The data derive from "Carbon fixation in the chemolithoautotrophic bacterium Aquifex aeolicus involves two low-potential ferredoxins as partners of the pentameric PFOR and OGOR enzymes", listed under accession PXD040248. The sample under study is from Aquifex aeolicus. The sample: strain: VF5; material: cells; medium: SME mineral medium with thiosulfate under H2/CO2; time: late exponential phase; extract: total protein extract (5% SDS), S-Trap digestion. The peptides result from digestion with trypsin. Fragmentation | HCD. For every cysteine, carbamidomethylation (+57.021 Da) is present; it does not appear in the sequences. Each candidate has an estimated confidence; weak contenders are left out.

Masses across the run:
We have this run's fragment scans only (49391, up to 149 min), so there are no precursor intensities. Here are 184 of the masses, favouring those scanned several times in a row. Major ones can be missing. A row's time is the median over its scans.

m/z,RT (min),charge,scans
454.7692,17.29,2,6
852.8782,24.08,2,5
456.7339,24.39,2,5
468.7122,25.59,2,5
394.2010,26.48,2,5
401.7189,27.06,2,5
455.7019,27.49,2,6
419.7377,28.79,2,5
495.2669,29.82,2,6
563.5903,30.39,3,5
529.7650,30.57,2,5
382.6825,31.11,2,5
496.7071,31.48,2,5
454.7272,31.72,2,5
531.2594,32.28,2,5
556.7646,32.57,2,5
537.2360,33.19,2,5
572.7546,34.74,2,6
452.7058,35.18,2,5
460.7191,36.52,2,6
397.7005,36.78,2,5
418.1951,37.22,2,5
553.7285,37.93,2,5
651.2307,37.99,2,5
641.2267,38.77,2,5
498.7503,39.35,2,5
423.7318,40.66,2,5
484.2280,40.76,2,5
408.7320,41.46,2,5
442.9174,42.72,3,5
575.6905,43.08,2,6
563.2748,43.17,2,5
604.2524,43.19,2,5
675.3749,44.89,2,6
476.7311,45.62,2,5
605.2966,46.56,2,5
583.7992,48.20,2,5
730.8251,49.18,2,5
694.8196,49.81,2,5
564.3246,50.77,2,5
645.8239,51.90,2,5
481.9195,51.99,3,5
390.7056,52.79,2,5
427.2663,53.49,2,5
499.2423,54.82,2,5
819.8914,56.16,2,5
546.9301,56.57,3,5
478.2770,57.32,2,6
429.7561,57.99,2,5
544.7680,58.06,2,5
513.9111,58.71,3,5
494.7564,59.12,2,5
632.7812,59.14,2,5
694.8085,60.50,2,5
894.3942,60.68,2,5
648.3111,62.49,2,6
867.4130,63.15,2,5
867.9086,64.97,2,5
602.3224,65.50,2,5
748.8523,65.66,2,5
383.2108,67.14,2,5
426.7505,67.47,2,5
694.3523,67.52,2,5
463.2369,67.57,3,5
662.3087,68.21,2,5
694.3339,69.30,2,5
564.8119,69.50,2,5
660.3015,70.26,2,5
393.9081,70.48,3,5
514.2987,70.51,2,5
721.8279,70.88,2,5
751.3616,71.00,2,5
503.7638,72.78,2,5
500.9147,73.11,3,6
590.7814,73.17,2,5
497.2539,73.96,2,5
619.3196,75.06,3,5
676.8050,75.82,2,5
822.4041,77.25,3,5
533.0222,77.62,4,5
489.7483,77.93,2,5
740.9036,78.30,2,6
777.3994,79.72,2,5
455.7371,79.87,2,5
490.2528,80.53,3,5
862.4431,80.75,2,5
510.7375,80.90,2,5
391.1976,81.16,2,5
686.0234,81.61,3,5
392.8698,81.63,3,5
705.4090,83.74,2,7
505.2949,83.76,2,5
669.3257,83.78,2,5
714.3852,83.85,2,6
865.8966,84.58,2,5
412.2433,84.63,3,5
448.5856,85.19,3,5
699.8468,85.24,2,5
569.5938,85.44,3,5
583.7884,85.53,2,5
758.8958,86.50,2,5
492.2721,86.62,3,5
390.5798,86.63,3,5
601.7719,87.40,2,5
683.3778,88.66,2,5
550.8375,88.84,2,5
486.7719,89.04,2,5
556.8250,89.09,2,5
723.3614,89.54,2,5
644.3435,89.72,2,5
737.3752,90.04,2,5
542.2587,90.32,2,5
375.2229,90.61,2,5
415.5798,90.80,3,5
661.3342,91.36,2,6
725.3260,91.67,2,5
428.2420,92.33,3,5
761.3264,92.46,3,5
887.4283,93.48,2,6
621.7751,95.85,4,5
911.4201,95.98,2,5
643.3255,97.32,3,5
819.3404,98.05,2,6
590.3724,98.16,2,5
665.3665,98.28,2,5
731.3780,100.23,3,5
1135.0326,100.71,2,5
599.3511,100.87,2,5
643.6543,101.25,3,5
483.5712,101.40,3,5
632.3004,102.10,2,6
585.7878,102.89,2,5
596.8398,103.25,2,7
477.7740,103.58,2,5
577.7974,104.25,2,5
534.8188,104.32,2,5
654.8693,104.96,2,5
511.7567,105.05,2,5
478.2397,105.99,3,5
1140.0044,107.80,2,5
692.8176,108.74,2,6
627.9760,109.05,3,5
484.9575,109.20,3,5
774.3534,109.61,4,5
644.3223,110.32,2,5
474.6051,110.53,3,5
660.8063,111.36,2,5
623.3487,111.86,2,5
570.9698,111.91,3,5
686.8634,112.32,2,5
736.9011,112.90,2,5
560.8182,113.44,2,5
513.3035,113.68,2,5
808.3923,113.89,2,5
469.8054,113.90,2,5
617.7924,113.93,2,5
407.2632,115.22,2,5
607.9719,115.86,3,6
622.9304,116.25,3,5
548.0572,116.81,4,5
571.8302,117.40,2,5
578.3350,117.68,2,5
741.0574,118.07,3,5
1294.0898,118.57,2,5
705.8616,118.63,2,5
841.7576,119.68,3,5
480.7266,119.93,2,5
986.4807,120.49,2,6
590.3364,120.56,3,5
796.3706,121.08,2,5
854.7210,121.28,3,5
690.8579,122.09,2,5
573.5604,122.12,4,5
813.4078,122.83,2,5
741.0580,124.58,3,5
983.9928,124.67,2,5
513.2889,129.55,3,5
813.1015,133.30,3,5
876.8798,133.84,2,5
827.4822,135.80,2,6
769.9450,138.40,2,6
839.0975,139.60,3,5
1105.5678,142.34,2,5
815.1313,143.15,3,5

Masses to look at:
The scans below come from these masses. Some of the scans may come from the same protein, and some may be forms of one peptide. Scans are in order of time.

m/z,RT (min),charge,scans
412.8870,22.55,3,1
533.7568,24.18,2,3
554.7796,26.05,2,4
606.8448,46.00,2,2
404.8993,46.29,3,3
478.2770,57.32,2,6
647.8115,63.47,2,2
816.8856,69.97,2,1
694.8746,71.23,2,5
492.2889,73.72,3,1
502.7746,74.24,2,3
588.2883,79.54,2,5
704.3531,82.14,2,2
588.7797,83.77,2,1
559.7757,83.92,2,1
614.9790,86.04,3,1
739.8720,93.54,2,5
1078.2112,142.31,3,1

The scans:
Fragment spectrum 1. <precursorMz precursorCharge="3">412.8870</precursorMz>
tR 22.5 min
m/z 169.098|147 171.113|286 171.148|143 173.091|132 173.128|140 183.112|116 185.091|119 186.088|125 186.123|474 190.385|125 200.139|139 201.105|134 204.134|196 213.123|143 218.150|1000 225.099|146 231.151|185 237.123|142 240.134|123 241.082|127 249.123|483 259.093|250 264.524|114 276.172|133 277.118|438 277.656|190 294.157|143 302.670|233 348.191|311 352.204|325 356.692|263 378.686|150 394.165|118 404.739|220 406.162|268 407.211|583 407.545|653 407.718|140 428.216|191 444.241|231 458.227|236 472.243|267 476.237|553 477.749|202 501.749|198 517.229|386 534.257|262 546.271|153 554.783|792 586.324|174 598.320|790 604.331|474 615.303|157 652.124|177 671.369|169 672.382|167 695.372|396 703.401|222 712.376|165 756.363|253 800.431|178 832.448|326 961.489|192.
Explained peaks: y2-18 (200.139), y2 (218.150), EE-18 internal (241.082), FE-28 internal (249.123), EE internal (259.093), b2 (276.172), FE internal (277.118), y5-17(2+) (294.157), y5(2+) (302.670), y6(2+) (352.204), FEE internal (406.162), precursor-17(3+) (407.211), precursor-17(3+) 13C (407.545), y7-18(2+) (407.718), y4-18 (458.227), y8-18(2+) (472.243), y4 (476.237), b8-17(2+) (501.749), b4-17 (517.229), b4 (534.257), y9-17(2+) (546.271), y9(2+) (554.783), y5-18 (586.324), y5 (604.331), y6 (703.401), y7 (832.448), y8 (961.489)
Candidate peptides: {"KFEEVKEEAK": "high"}
From: Chaperone protein DnaK (dnaK, O67118)

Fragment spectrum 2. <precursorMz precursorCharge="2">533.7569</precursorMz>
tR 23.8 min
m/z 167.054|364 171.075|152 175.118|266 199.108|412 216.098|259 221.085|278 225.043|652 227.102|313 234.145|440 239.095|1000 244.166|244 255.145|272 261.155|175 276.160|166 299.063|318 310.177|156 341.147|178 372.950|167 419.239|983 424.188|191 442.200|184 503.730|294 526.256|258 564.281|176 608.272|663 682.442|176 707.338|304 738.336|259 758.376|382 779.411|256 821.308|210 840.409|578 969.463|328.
Explained peaks: a2 (199.108), b2 (227.102), y2 (234.145), b3 (341.147), b4-18 (424.188), b4 (442.200), y4 (526.256), y7 (840.409), y8 (969.463)
Candidate peptides: {"PENTVYESK": "high"}
From: Chaperone protein DnaK (dnaK, O67118)

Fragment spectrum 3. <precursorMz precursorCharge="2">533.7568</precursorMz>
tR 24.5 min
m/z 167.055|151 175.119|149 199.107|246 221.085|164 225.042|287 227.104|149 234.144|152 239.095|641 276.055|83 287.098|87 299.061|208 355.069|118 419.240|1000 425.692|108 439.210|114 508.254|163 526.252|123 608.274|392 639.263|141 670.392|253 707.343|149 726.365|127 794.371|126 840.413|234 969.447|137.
Same precursor as scan 2. Shared peaks include scan 2's b2, y2, y4, y7 and y8.
Explained peaks: a2 (199.107), b2 (227.104), y2 (234.144), y4 (526.252), y6 (726.365), y7 (840.413), y8 (969.447)
Candidate peptides: {"PENTVYESK": "high"}
From: Chaperone protein DnaK (dnaK, O67118)

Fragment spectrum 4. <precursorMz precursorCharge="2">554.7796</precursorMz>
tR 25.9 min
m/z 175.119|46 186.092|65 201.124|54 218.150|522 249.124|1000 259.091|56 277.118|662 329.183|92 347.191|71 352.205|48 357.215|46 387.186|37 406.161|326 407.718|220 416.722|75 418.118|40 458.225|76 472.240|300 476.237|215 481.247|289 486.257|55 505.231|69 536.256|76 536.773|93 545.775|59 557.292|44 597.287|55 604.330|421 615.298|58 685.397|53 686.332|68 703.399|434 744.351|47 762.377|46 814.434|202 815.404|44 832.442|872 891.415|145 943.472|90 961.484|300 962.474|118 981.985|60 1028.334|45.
Compared with scan 1, the neutral mass is about 128.09 Da lighter. Shared peaks include scan 1's y2, y4, y5, y6, y6(2+), y7 and y8. Moved by the same mass: scan 1's b4 to 406.161 (b3 here).
Explained peaks: y2-17 (201.124), y2 (218.150), a2 (249.124), EE internal (259.091), b2 (277.118), y3-18 (329.183), y3 (347.191), y6(2+) (352.205), EVK internal (357.215), KEE internal (387.186), b3 (406.161), y7-18(2+) (407.718), y7(2+) (416.722), y4-18 (458.225), y8-18(2+) (472.240), y4 (476.237), y8(2+) (481.247), EEVK internal (486.257), b4 (505.231), precursor-18(2+) (545.775), y5 (604.330), y6 (703.399), b6-18 (744.351), y7-18 (814.434), y7 (832.442), b7 (891.415), y8-18 (943.472), y8 (961.484)
Candidate peptides: {"FEEVKEEAK": "high"}
From: Chaperone protein DnaK (dnaK, O67118)

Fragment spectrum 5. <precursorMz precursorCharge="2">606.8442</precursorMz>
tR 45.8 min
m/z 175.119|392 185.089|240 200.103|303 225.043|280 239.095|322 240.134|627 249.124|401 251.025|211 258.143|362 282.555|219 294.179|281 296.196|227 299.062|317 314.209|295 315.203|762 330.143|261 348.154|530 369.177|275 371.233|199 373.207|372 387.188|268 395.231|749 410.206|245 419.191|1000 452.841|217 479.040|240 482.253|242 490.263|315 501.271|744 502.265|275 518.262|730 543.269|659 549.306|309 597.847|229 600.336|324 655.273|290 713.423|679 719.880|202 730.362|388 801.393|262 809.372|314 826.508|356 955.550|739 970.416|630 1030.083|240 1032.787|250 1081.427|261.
Explained peaks: b2-18 (240.134), b2 (258.143), y3 (315.203), b3-18 (369.177), b3 (387.188), y5 (501.271), precursor-18(2+) (597.847), y6 (600.336), y7 (713.423), y8 (826.508), y9 (955.550)
Candidate peptides: {"EKEILVGEPAK": "high"}
From: Chaperone protein DnaK (dnaK, O67118)

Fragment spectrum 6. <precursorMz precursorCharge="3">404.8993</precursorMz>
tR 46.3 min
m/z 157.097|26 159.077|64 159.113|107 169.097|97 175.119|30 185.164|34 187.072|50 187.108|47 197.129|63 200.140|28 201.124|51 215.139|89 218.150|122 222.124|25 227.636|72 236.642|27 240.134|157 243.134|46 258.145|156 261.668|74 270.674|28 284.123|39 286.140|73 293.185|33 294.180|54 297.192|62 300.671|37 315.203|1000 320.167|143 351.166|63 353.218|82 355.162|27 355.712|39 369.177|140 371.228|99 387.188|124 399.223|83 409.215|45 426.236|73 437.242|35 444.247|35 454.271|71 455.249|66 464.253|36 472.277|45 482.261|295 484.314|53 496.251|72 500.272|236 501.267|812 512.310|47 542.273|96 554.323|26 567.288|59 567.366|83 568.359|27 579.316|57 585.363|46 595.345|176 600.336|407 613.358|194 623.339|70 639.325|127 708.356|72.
The same neutral mass as scan 5, in a different charge state and at about the same time. The peaks in common include scan 5's b2, b3, y3, y5 and y6.
Explained peaks: VG internal (157.097), GE-28 internal (159.077), PA internal (169.097), GE internal (187.072), y2-18 (200.140), y2-17 (201.124), EI-28 internal (215.139), y2 (218.150), b2-18 (240.134), EI internal (243.134), b2 (258.145), GEP internal (284.123), VGE internal (286.140), y3-18 (297.192), y6(2+) (300.671), y3 (315.203), KEI-18 internal (353.218), GEPA internal (355.162), b3-18 (369.177), KEI internal (371.228), b3 (387.188), precursor-17(3+) (399.223), y4-18 (426.236), y4 (444.247), a4 (472.277), b4-18 (482.261), KEIL internal (484.314), b4 (500.272), y5 (501.267), a5 (585.363), b5-18 (595.345), y6 (600.336), b5 (613.358)
Candidate peptides: {"EKEILVGEPAK": "high"}
From: Chaperone protein DnaK (dnaK, O67118)

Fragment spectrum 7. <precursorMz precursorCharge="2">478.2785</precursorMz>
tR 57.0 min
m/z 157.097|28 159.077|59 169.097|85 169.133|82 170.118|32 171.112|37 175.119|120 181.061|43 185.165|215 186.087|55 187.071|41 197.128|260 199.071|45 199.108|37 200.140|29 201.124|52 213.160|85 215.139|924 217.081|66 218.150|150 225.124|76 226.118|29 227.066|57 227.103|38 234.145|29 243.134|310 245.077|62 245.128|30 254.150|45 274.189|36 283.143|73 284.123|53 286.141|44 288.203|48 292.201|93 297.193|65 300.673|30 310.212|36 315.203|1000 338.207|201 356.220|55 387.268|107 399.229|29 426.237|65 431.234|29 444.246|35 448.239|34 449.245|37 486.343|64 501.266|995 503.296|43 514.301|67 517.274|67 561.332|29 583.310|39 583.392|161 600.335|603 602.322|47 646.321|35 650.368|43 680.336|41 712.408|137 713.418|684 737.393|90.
Against scan 5, the neutral mass is about 257.13 Da lighter. Recurring here: that scan's y3, y5, y6 and y7.
Explained peaks: VG internal (157.097), GE-28 internal (159.077), PA internal (169.097), LV-28 internal (185.165), GE internal (187.071), EP-28 internal (199.108), y2-18 (200.140), y2-17 (201.124), LV internal (213.160), a2 (215.139), y2 (218.150), b2-18 (225.124), EP internal (227.103), b2 (243.134), GEP internal (284.123), VGE internal (286.141), y3-18 (297.193), y6(2+) (300.673), y3 (315.203), b3-18 (338.207), b3 (356.220), y4-18 (426.237), y4 (444.246), y5 (501.266), y6-17 (583.310), y6 (600.335), y7 (713.418)
Candidate peptides: {"EILVGEPAK": "high"}
From: Chaperone protein DnaK (dnaK, O67118)

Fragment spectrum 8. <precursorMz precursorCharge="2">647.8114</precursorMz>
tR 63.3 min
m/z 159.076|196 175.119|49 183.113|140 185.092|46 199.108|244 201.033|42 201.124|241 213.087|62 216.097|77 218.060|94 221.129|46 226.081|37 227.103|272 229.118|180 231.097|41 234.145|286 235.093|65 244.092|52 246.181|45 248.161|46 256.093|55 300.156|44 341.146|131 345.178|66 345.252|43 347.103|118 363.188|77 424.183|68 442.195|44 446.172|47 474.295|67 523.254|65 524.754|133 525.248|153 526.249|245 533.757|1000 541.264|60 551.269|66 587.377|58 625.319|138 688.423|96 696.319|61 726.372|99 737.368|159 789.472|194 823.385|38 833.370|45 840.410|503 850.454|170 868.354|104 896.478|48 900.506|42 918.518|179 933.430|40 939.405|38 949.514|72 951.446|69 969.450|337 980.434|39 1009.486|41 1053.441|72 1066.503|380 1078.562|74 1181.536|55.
Relative to scan 2, the neutral mass is about 228.11 Da heavier. The peaks in common include scan 2's y2, y4, y7 and y8.
Explained peaks: DP-28 internal (185.092), PE-28 internal (199.108), a2 (201.124), DP internal (213.087), NT internal (216.097), EN-18 internal (226.081), PE internal (227.103), b2 (229.118), y2 (234.145), EN internal (244.092), PEN internal (341.146), y3-18 (345.178), y3 (363.188), PENT internal (442.195), y9-18(2+) (524.754), y9-17(2+) (525.248), y4 (526.249), y9(2+) (533.757), PENTV internal (541.264), y5 (625.319), y6 (726.372), y7-17 (823.385), y7 (840.410), y8-18 (951.446), y8 (969.450), y9 (1066.503), y10 (1181.536)
Candidate peptides: {"LDPENTVYESK": "high"}
From: Chaperone protein DnaK (dnaK, O67118)

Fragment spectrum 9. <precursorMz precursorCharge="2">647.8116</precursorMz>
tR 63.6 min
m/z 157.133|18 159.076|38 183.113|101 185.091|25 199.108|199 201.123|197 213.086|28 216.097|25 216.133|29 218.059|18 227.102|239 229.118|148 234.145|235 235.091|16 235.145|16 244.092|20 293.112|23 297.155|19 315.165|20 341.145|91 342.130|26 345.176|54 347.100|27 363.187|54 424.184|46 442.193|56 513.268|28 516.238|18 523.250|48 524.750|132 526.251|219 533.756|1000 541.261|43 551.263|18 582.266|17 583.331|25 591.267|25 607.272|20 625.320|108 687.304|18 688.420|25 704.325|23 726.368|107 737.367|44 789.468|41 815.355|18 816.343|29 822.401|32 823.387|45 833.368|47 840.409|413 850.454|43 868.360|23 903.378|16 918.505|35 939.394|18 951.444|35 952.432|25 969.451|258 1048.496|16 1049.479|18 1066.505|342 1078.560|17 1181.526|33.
The same precursor as scan 8 and at about the same time. The peaks in common include scan 8's y4, y5, y6, y7, y8, y9, y9(2+) and y10.
Explained peaks: DP-28 internal (185.091), PE-28 internal (199.108), a2 (201.123), DP internal (213.086), NT internal (216.097), y2-18 (216.133), PE internal (227.102), b2 (229.118), y2 (234.145), EN internal (244.092), YE internal (293.112), NTV-18 internal (297.155), NTV internal (315.165), PEN internal (341.145), DPE internal (342.130), y3-18 (345.176), y3 (363.187), PENT internal (442.193), y9-18(2+) (524.750), y4 (526.251), y9(2+) (533.756), PENTV internal (541.261), y10-18(2+) (582.266), y10(2+) (591.267), y5 (625.320), PENTVY internal (704.325), y6 (726.368), y7-18 (822.401), y7-17 (823.387), y7 (840.409), y8-18 (951.444), y8-17 (952.432), y8 (969.451), y9-18 (1048.496), y9-17 (1049.479), y9 (1066.505), y10 (1181.526)
Candidate peptides: {"LDPENTVYESK": "high"}
From: Chaperone protein DnaK (dnaK, O67118)

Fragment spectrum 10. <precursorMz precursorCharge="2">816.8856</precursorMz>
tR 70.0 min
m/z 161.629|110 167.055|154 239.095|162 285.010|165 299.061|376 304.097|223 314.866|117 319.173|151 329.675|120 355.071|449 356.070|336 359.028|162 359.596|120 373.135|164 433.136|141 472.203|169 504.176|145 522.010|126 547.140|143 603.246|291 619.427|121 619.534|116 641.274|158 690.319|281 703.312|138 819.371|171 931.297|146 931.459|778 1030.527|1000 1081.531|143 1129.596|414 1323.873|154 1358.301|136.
Explained peaks: b3 (304.097), y3 (319.173), GDEA internal (373.135), b4 (433.136), b5 (504.176), b6 (603.246), y6 (690.319), y8 (931.459), y9 (1030.527), y10 (1129.596)
Candidate peptides: {"MGDEAVVIQNQEGSR": "high"}
From: Chaperone protein DnaK (dnaK, O67118)

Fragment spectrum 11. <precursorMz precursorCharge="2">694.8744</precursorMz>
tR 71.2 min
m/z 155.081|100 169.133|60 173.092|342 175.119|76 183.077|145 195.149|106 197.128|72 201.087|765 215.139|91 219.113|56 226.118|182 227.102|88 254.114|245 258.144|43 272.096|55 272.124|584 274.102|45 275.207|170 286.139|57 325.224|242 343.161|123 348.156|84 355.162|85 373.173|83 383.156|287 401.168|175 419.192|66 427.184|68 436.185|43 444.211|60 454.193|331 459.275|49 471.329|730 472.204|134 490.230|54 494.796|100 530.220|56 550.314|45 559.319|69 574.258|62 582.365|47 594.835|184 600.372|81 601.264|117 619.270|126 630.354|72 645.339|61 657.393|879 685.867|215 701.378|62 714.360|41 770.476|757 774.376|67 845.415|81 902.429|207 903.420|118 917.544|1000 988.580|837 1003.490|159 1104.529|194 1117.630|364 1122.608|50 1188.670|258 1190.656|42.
Explained peaks: PV-28 internal (169.133), a2 (173.092), b2-18 (183.077), PV internal (197.128), b2 (201.087), AF internal (219.113), EP internal (227.102), b3-18 (254.114), b3 (272.124), y2 (275.207), PVK internal (325.224), AAEA internal (343.161), EAF internal (348.156), a4 (373.173), b4-18 (383.156), b4 (401.168), AEAF internal (419.192), a5 (444.211), b5-18 (454.193), y8(2+) (459.275), y4 (471.329), b5 (472.204), y9(2+) (494.796), y10-18(2+) (550.314), y10(2+) (559.319), y5-18 (582.365), y11(2+) (594.835), y5 (600.372), b6-18 (601.264), b6 (619.270), y12(2+) (630.354), y6 (657.393), precursor-18(2+) (685.867), y7 (770.476), y8 (917.544), y9 (988.580), y10 (1117.630), y11 (1188.670)
Candidate peptides: {"EAAEAFLGEPVKK": "high"}
From: Chaperone protein DnaK (dnaK, O67118)

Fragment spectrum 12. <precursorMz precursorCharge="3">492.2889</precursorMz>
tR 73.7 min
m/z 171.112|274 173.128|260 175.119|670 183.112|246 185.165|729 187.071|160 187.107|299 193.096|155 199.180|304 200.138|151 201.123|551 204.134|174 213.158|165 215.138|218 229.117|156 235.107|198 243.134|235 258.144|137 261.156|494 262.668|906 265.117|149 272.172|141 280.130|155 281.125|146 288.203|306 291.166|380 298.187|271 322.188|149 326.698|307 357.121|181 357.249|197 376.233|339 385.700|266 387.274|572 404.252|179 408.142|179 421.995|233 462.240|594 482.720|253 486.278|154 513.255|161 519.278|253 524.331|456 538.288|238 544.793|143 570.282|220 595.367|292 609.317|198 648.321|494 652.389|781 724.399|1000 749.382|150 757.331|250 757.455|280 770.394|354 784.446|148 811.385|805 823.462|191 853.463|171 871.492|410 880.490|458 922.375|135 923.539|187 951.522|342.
Explained peaks: y1 (175.119), a2 (185.165), EV-28 internal (201.123), b2 (213.158), EV internal (229.117), y4(2+) (262.668), y2 (288.203), y6(2+) (326.698), y7(2+) (376.233), y3 (387.274), precursor-18(3+) (486.278), y4 (524.331), b10(2+) (544.793), y6 (652.389), b6 (724.399), b7 (823.462), b8 (880.490), b9 (951.522)
Candidate peptides: {"LVRPEEVGAHVLR": "high"}
From: Chaperone protein DnaK (dnaK, O67118)
Likely also present: GIYEDISGK (2+), giving b2 (171.112), y2 (204.134), y3 (291.166), y4 (404.252), y5 (519.278), y6 (648.321), y7 (811.385)

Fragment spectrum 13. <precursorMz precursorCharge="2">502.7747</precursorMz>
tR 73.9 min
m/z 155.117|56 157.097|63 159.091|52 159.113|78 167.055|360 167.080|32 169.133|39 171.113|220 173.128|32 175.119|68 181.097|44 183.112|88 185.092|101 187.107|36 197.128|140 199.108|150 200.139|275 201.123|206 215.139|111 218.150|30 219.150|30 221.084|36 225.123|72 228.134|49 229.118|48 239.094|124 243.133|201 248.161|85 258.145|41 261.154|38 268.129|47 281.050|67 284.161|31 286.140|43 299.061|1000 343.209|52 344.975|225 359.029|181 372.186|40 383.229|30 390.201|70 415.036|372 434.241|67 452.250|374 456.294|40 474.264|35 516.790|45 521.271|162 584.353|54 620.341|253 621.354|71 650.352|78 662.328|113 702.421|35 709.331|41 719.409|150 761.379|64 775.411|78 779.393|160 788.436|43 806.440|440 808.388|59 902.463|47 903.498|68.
Explained peaks: W immonium (159.091), a2 (171.113), b2-18 (181.097), b2 (199.108), y2 (248.161), a3 (258.145), b3-18 (268.129), PSV internal (284.161), b3 (286.140), PSVV internal (383.229), y3 (434.241), y8(2+) (452.250), y4 (521.271), y5 (620.341), y6 (719.409), y7-18 (788.436), y7 (806.440), y8 (903.498)
Candidate peptides: {"TPSVVSWTK": "high"}
From: Chaperone protein DnaK (dnaK, O67118)

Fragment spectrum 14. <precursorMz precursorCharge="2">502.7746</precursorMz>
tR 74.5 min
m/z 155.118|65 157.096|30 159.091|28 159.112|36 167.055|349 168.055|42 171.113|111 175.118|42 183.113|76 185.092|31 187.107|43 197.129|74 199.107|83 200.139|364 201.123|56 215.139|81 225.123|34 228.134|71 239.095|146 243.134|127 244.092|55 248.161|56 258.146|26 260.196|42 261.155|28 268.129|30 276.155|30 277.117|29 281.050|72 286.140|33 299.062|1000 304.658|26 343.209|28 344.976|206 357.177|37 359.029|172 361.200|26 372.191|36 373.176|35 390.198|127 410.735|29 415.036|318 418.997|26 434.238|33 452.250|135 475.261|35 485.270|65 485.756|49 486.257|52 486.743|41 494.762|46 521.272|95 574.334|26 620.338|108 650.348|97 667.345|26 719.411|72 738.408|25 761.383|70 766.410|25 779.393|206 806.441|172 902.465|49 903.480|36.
Same precursor as scan 13. Recurring here: that scan's y2, y3, y4, y5, y6, y7, y8 and y8(2+).
Explained peaks: W immonium (159.091), a2 (171.113), b2 (199.107), y2 (248.161), a3 (258.146), b3-18 (268.129), b3 (286.140), y3 (434.238), y8(2+) (452.250), y4 (521.272), y5 (620.338), y6 (719.411), y7 (806.441), y8 (903.480)
Candidate peptides: {"TPSVVSWTK": "high"}
From: Chaperone protein DnaK (dnaK, O67118)

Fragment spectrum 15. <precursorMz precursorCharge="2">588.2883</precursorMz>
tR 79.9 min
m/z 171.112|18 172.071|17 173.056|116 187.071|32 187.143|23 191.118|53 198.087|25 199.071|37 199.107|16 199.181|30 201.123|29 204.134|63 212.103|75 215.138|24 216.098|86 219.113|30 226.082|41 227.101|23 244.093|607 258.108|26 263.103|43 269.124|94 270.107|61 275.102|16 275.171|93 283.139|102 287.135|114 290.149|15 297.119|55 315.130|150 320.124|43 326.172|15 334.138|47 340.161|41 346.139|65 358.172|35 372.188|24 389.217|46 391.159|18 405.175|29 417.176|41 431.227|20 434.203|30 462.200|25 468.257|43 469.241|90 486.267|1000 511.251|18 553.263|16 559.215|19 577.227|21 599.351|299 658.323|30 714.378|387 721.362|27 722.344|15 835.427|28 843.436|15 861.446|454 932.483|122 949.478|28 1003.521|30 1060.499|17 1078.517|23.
Explained peaks: b2 (173.056), DA internal (187.071), AF-28 internal (191.118), y2 (204.134), PN internal (212.103), a3 (216.098), AF internal (219.113), b3-18 (226.082), b3 (244.093), DAA internal (258.108), FD internal (263.103), y3 (275.171), PNA internal (283.139), a4 (287.135), AAF internal (290.149), b4-18 (297.119), b4 (315.130), DIP internal (326.172), AFD internal (334.138), PNAG internal (340.161), y4-17 (372.188), y4 (389.217), DAAF internal (405.175), y8(2+) (431.227), a5 (434.203), b5 (462.200), y5-17 (469.241), y5 (486.267), b6-18 (559.215), b6 (577.227), y6 (599.351), y7 (714.378), y8-18 (843.436), y8 (861.446), y9 (932.483), y10 (1003.521)
Candidate peptides: {"GDAAFDIPNAGK": "high"}
From: Chaperone protein DnaK (dnaK, O67118)

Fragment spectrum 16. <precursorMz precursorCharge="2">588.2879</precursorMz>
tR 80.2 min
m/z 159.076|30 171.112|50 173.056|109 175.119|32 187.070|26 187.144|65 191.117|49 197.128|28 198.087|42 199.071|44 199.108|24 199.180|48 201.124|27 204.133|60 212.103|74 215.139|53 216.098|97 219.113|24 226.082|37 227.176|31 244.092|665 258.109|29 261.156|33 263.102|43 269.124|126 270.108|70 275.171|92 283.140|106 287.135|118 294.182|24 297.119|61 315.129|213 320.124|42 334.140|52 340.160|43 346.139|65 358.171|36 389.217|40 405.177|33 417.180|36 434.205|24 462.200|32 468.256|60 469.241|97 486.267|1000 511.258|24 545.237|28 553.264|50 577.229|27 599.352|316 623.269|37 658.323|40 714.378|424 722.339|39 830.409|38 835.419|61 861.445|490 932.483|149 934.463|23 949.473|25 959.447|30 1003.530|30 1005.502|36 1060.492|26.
The same precursor as scan 15 and at about the same time. The peaks in common include that scan's y3, y4, y5, y6, y7, y8, y9 and y10.
Explained peaks: DA-28 internal (159.076), b2 (173.056), DA internal (187.070), AF-28 internal (191.117), y2 (204.133), PN internal (212.103), a3 (216.098), AF internal (219.113), b3-18 (226.082), b3 (244.092), DAA internal (258.109), FD internal (263.102), y3 (275.171), PNA internal (283.140), a4 (287.135), b4-18 (297.119), b4 (315.129), AFD internal (334.140), PNAG internal (340.160), y4 (389.217), DAAF internal (405.177), a5 (434.205), b5 (462.200), y5-17 (469.241), y5 (486.267), b6 (577.229), y6 (599.352), y7 (714.378), y8 (861.445), y9 (932.483), y10 (1003.530)
Candidate peptides: {"GDAAFDIPNAGK": "high"}
From: Chaperone protein DnaK (dnaK, O67118)

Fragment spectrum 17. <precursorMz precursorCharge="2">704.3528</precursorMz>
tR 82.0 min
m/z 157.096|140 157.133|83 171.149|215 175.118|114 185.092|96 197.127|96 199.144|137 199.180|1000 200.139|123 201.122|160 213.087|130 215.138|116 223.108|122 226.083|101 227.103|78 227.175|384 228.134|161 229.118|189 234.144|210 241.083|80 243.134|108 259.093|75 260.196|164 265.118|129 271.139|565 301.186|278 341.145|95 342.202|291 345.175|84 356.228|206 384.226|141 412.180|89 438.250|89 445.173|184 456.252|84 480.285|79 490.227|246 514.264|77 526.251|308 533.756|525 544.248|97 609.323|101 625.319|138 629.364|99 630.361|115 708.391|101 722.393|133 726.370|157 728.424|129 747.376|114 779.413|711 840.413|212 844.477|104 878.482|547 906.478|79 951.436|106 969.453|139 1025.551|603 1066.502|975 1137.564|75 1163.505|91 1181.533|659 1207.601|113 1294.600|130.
Against scan 9, the neutral mass is about 113.08 Da heavier. The peaks in common include scan 9's y4, y5, y6, y7, y8, y9, y9(2+) and y10. Moved by the same mass: scan 9's b2 to 342.202 (b3 here).
Explained peaks: DP-28 internal (185.092), a2 (199.180), TV internal (201.122), DP internal (213.087), PE internal (227.103), b2 (227.175), LD internal (229.118), y2 (234.144), PEN internal (341.145), b3 (342.202), y3-18 (345.175), y4 (526.251), y9(2+) (533.756), y5 (625.319), y6 (726.370), y7 (840.413), y8-18 (951.436), y8 (969.453), y9 (1066.502), y10 (1181.533)
Candidate peptides: {"ILDPENTVYESK": "high"}
From: Chaperone protein DnaK (dnaK, O67118)

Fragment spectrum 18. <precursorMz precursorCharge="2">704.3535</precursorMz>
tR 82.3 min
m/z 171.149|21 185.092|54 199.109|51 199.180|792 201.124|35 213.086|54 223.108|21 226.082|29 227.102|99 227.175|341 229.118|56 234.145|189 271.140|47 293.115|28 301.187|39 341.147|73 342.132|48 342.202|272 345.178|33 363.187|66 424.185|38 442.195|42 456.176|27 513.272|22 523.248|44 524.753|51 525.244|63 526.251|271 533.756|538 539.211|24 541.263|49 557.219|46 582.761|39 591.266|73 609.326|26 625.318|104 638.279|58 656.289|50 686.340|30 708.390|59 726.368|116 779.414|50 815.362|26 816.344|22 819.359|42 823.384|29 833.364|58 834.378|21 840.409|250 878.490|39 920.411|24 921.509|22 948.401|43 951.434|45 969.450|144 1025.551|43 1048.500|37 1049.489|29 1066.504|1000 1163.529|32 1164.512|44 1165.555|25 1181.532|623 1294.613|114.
The same precursor as scan 17 and at about the same time. The peaks in common include scan 17's y4, y5, y6, y7, y8, y9, y9(2+) and y10.
Explained peaks: DP-28 internal (185.092), PE-28 internal (199.109), a2 (199.180), TV internal (201.124), DP internal (213.086), PE internal (227.102), b2 (227.175), LD internal (229.118), y2 (234.145), YE internal (293.115), PEN internal (341.147), DPE internal (342.132), b3 (342.202), y3-18 (345.178), y3 (363.187), PENT internal (442.195), y9-18(2+) (524.753), y9-17(2+) (525.244), y4 (526.251), y9(2+) (533.756), PENTV internal (541.263), y10-17(2+) (582.761), y10(2+) (591.266), y5 (625.318), y6 (726.368), y7-17 (823.384), y7 (840.409), y8-18 (951.434), y8 (969.450), y9-18 (1048.500), y9 (1066.504), y10-18 (1163.529), y10-17 (1164.512), y10 (1181.532), y11 (1294.613)
Candidate peptides: {"ILDPENTVYESK": "high"}
From: Chaperone protein DnaK (dnaK, O67118)

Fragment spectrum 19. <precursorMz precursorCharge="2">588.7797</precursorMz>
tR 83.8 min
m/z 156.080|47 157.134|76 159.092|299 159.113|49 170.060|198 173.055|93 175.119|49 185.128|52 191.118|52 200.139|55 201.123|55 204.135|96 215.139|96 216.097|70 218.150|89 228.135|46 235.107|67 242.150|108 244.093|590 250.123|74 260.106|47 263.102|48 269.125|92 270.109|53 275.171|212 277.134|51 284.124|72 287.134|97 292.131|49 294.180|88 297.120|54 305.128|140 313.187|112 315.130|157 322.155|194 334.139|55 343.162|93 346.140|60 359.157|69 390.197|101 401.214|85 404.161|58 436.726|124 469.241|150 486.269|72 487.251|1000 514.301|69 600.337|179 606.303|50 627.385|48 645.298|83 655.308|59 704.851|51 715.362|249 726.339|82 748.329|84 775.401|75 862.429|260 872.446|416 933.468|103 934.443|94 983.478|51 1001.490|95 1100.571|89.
Relative to scan 15, the neutral mass is about 0.98 Da heavier. The peaks in common include that scan's b2, b3, b4, y2 and y3. Moved by the same mass: scan 15's y4 to 390.197, y5 to 487.251, y6 to 600.337, y7 to 715.362, y8 to 862.429.
Explained peaks: b2 (173.055), y2 (204.135), a3 (216.097), FD-28 internal (235.107), b3 (244.093), FD internal (263.102), y3 (275.171), PN[+0.9840]A internal (284.124), a4 (287.134), b4-18 (297.120), b4 (315.130), AFD internal (334.139), y4 (390.197), y5 (487.251), y6 (600.337), y7 (715.362), y8 (862.429), y9 (933.468)
Candidate peptides: {"GDAAFDIPN[+0.9840]AGK": "high"}
From: Chaperone protein DnaK (dnaK, O67118)

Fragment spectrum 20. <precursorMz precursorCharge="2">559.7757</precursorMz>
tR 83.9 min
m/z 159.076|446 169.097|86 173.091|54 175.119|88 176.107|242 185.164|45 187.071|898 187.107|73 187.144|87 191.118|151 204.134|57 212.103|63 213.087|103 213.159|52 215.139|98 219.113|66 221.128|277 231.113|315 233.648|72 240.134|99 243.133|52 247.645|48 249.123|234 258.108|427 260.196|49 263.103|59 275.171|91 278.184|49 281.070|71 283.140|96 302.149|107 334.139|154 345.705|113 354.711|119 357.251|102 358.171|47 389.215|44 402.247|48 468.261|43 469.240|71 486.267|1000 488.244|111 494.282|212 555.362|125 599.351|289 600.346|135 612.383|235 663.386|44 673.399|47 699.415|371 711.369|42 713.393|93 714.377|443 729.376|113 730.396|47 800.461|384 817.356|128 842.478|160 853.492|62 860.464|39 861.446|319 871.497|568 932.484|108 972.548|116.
Compared with scan 16, this peptide measures about 57.02 Da lighter. The peaks in common include that scan's y2, y3, y4, y5, y6, y7, y8 and y9. Moved by the same mass: that scan's b3 to 187.071 (b2 here), b4 to 258.108 (b3 here).
Explained peaks: a2 (159.076), b2 (187.071), y2-17 (187.107), AF-28 internal (191.118), y2 (204.134), PN internal (212.103), AF internal (219.113), b3 (258.108), FD internal (263.103), y3 (275.171), PNA internal (283.140), AFD internal (334.139), y4 (389.215), y5-17 (469.240), y5 (486.267), y6 (599.351), y7 (714.377), y8 (861.446), y9 (932.484)
Candidate peptides: {"DAAFDIPNAGK": "high"}
From: Chaperone protein DnaK (dnaK, O67118)

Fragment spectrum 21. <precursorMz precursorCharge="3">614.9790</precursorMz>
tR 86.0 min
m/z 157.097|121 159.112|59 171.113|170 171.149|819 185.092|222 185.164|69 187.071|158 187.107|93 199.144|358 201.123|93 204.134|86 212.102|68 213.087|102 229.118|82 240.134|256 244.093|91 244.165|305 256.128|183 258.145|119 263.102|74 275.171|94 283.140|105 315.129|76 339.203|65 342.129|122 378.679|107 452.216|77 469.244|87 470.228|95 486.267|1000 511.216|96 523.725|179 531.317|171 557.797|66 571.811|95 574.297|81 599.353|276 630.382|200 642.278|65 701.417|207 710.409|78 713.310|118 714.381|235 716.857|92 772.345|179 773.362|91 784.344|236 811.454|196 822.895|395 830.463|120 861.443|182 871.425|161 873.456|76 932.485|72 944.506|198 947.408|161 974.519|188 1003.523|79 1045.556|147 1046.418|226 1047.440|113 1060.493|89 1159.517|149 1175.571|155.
Compared with scan 15, this peptide measures about 667.35 Da heavier. The peaks in common include scan 15's y2, y3, y5, y6, y7, y8, y9 and y10.
Explained peaks: a2 (171.149), y2-17 (187.107), b2 (199.144), y2 (204.134), GDA internal (244.093), y3-17 (258.145), y3 (275.171), PNA internal (283.140), GDAA internal (315.129), PDE internal (342.129), y5-17 (469.244), PDEK internal (470.228), y5 (486.267), y6 (599.353), PDEKGD internal (642.278), y7 (714.381), y14(2+) (716.857), y16(2+) (822.895), y8 (861.443), y9 (932.485), y10 (1003.523), y12 (1175.571)
Candidate peptides: {"VVPDEKGDAAFDIPNAGK": "high"}
From: Chaperone protein DnaK (dnaK, O67118)

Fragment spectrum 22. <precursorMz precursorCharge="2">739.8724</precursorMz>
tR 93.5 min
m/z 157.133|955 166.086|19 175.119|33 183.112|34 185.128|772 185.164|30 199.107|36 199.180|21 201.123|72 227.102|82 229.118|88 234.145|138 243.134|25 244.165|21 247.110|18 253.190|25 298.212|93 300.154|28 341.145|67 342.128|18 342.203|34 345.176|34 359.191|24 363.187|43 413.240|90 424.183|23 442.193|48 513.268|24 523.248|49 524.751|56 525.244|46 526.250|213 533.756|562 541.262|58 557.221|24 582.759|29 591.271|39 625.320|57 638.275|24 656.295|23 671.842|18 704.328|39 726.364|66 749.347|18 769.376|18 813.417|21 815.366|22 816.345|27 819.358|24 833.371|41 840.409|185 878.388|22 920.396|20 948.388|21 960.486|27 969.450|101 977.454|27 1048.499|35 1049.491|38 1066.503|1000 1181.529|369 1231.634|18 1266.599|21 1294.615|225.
Against scan 18, the neutral mass is about 71.04 Da heavier. Shared peaks include scan 18's y6, y7, y8, y9, y9(2+), y10, y10(2+) and y11. Moved by the same mass: scan 18's b2 to 298.212 (b3 here), b3 to 413.240 (b4 here).
Explained peaks: a2 (157.133), TV-18 internal (183.112), b2 (185.128), PE-28 internal (199.107), TV internal (201.123), PE internal (227.102), LD internal (229.118), y2 (234.145), b3 (298.212), PEN internal (341.145), DPE internal (342.128), ILD internal (342.203), y3-18 (345.176), y3 (363.187), b4 (413.240), PENT internal (442.193), y9-18(2+) (524.751), y9-17(2+) (525.244), y4 (526.250), y9(2+) (533.756), PENTV internal (541.262), y10-17(2+) (582.759), y10(2+) (591.271), y5 (625.320), PENTVY internal (704.328), y6 (726.364), y7 (840.409), y8 (969.450), y9-18 (1048.499), y9 (1066.503), y10 (1181.529), y11 (1294.615)
Candidate peptides: {"AILDPENTVYESK": "high"}
From: Chaperone protein DnaK (dnaK, O67118)

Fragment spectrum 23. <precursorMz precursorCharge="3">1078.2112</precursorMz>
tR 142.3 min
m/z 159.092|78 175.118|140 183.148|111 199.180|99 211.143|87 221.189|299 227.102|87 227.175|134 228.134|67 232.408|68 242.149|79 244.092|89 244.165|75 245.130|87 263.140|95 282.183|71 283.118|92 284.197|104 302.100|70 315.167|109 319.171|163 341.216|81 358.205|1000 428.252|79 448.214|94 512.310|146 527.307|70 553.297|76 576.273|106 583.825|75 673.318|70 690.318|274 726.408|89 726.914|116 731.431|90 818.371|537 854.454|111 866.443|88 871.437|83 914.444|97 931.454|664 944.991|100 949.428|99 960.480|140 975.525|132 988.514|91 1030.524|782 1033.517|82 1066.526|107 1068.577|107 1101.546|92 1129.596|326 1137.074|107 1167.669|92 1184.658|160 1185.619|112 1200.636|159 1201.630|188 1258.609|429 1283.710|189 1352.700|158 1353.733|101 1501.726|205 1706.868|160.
Against scan 10, this peptide measures about 1599.86 Da heavier. Shared peaks include that scan's y3, y6, y8, y9 and y10.
Explained peaks: y1 (175.118), a2 (199.180), b2 (227.175), IQ internal (242.149), b3 (284.197), GDE internal (302.100), y3 (319.171), VIQ internal (341.216), y4 (448.214), b5 (512.310), y5 (576.273), y6 (690.318), y7 (818.371), y8-17 (914.444), y8 (931.454), y9 (1030.524), y10 (1129.596), b12 (1184.658), y11 (1200.636), y11 13C (1201.630), b13 (1283.710), b14-17 (1353.733), y14 (1501.726)
Candidate peptides: {"IIGIDLGTTNSVVSVMMGDEAVVIQNQEGSR": "high"}
From: Chaperone protein DnaK (dnaK, O67118)

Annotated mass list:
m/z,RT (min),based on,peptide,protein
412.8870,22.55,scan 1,KFEEVKEEAK,dnaK
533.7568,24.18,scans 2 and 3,PENTVYESK,dnaK
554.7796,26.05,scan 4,FEEVKEEAK,dnaK
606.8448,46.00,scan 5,EKEILVGEPAK,dnaK
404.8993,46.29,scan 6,EKEILVGEPAK,dnaK
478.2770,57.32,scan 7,EILVGEPAK,dnaK
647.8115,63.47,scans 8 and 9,LDPENTVYESK,dnaK
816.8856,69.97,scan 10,MGDEAVVIQNQEGSR,dnaK
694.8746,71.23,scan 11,EAAEAFLGEPVKK,dnaK
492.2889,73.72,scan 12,LVRPEEVGAHVLR,dnaK
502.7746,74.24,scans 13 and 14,TPSVVSWTK,dnaK
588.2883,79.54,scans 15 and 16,GDAAFDIPNAGK,dnaK
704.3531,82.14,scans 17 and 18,ILDPENTVYESK,dnaK
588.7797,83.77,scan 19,GDAAFDIPN[+0.9840]AGK,dnaK
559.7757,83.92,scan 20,DAAFDIPNAGK,dnaK
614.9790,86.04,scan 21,VVPDEKGDAAFDIPNAGK,dnaK
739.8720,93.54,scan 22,AILDPENTVYESK,dnaK
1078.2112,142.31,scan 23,IIGIDLGTTNSVVSVMMGDEAVVIQNQEGSR,dnaK

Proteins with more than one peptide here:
- Scans 1, 2, 3, 4, 5, 6, 7, 8, 9, 10, 11, 12, 13, 14, 15, 16, 17, 18, 19, 20, 21, 22 and 23: 16 peptides of Chaperone protein DnaK (dnaK, O67118). These scans cover residues 8-38, 40-59, 62-74, 80-89, 95-125 and 129-141 of its 632 residues.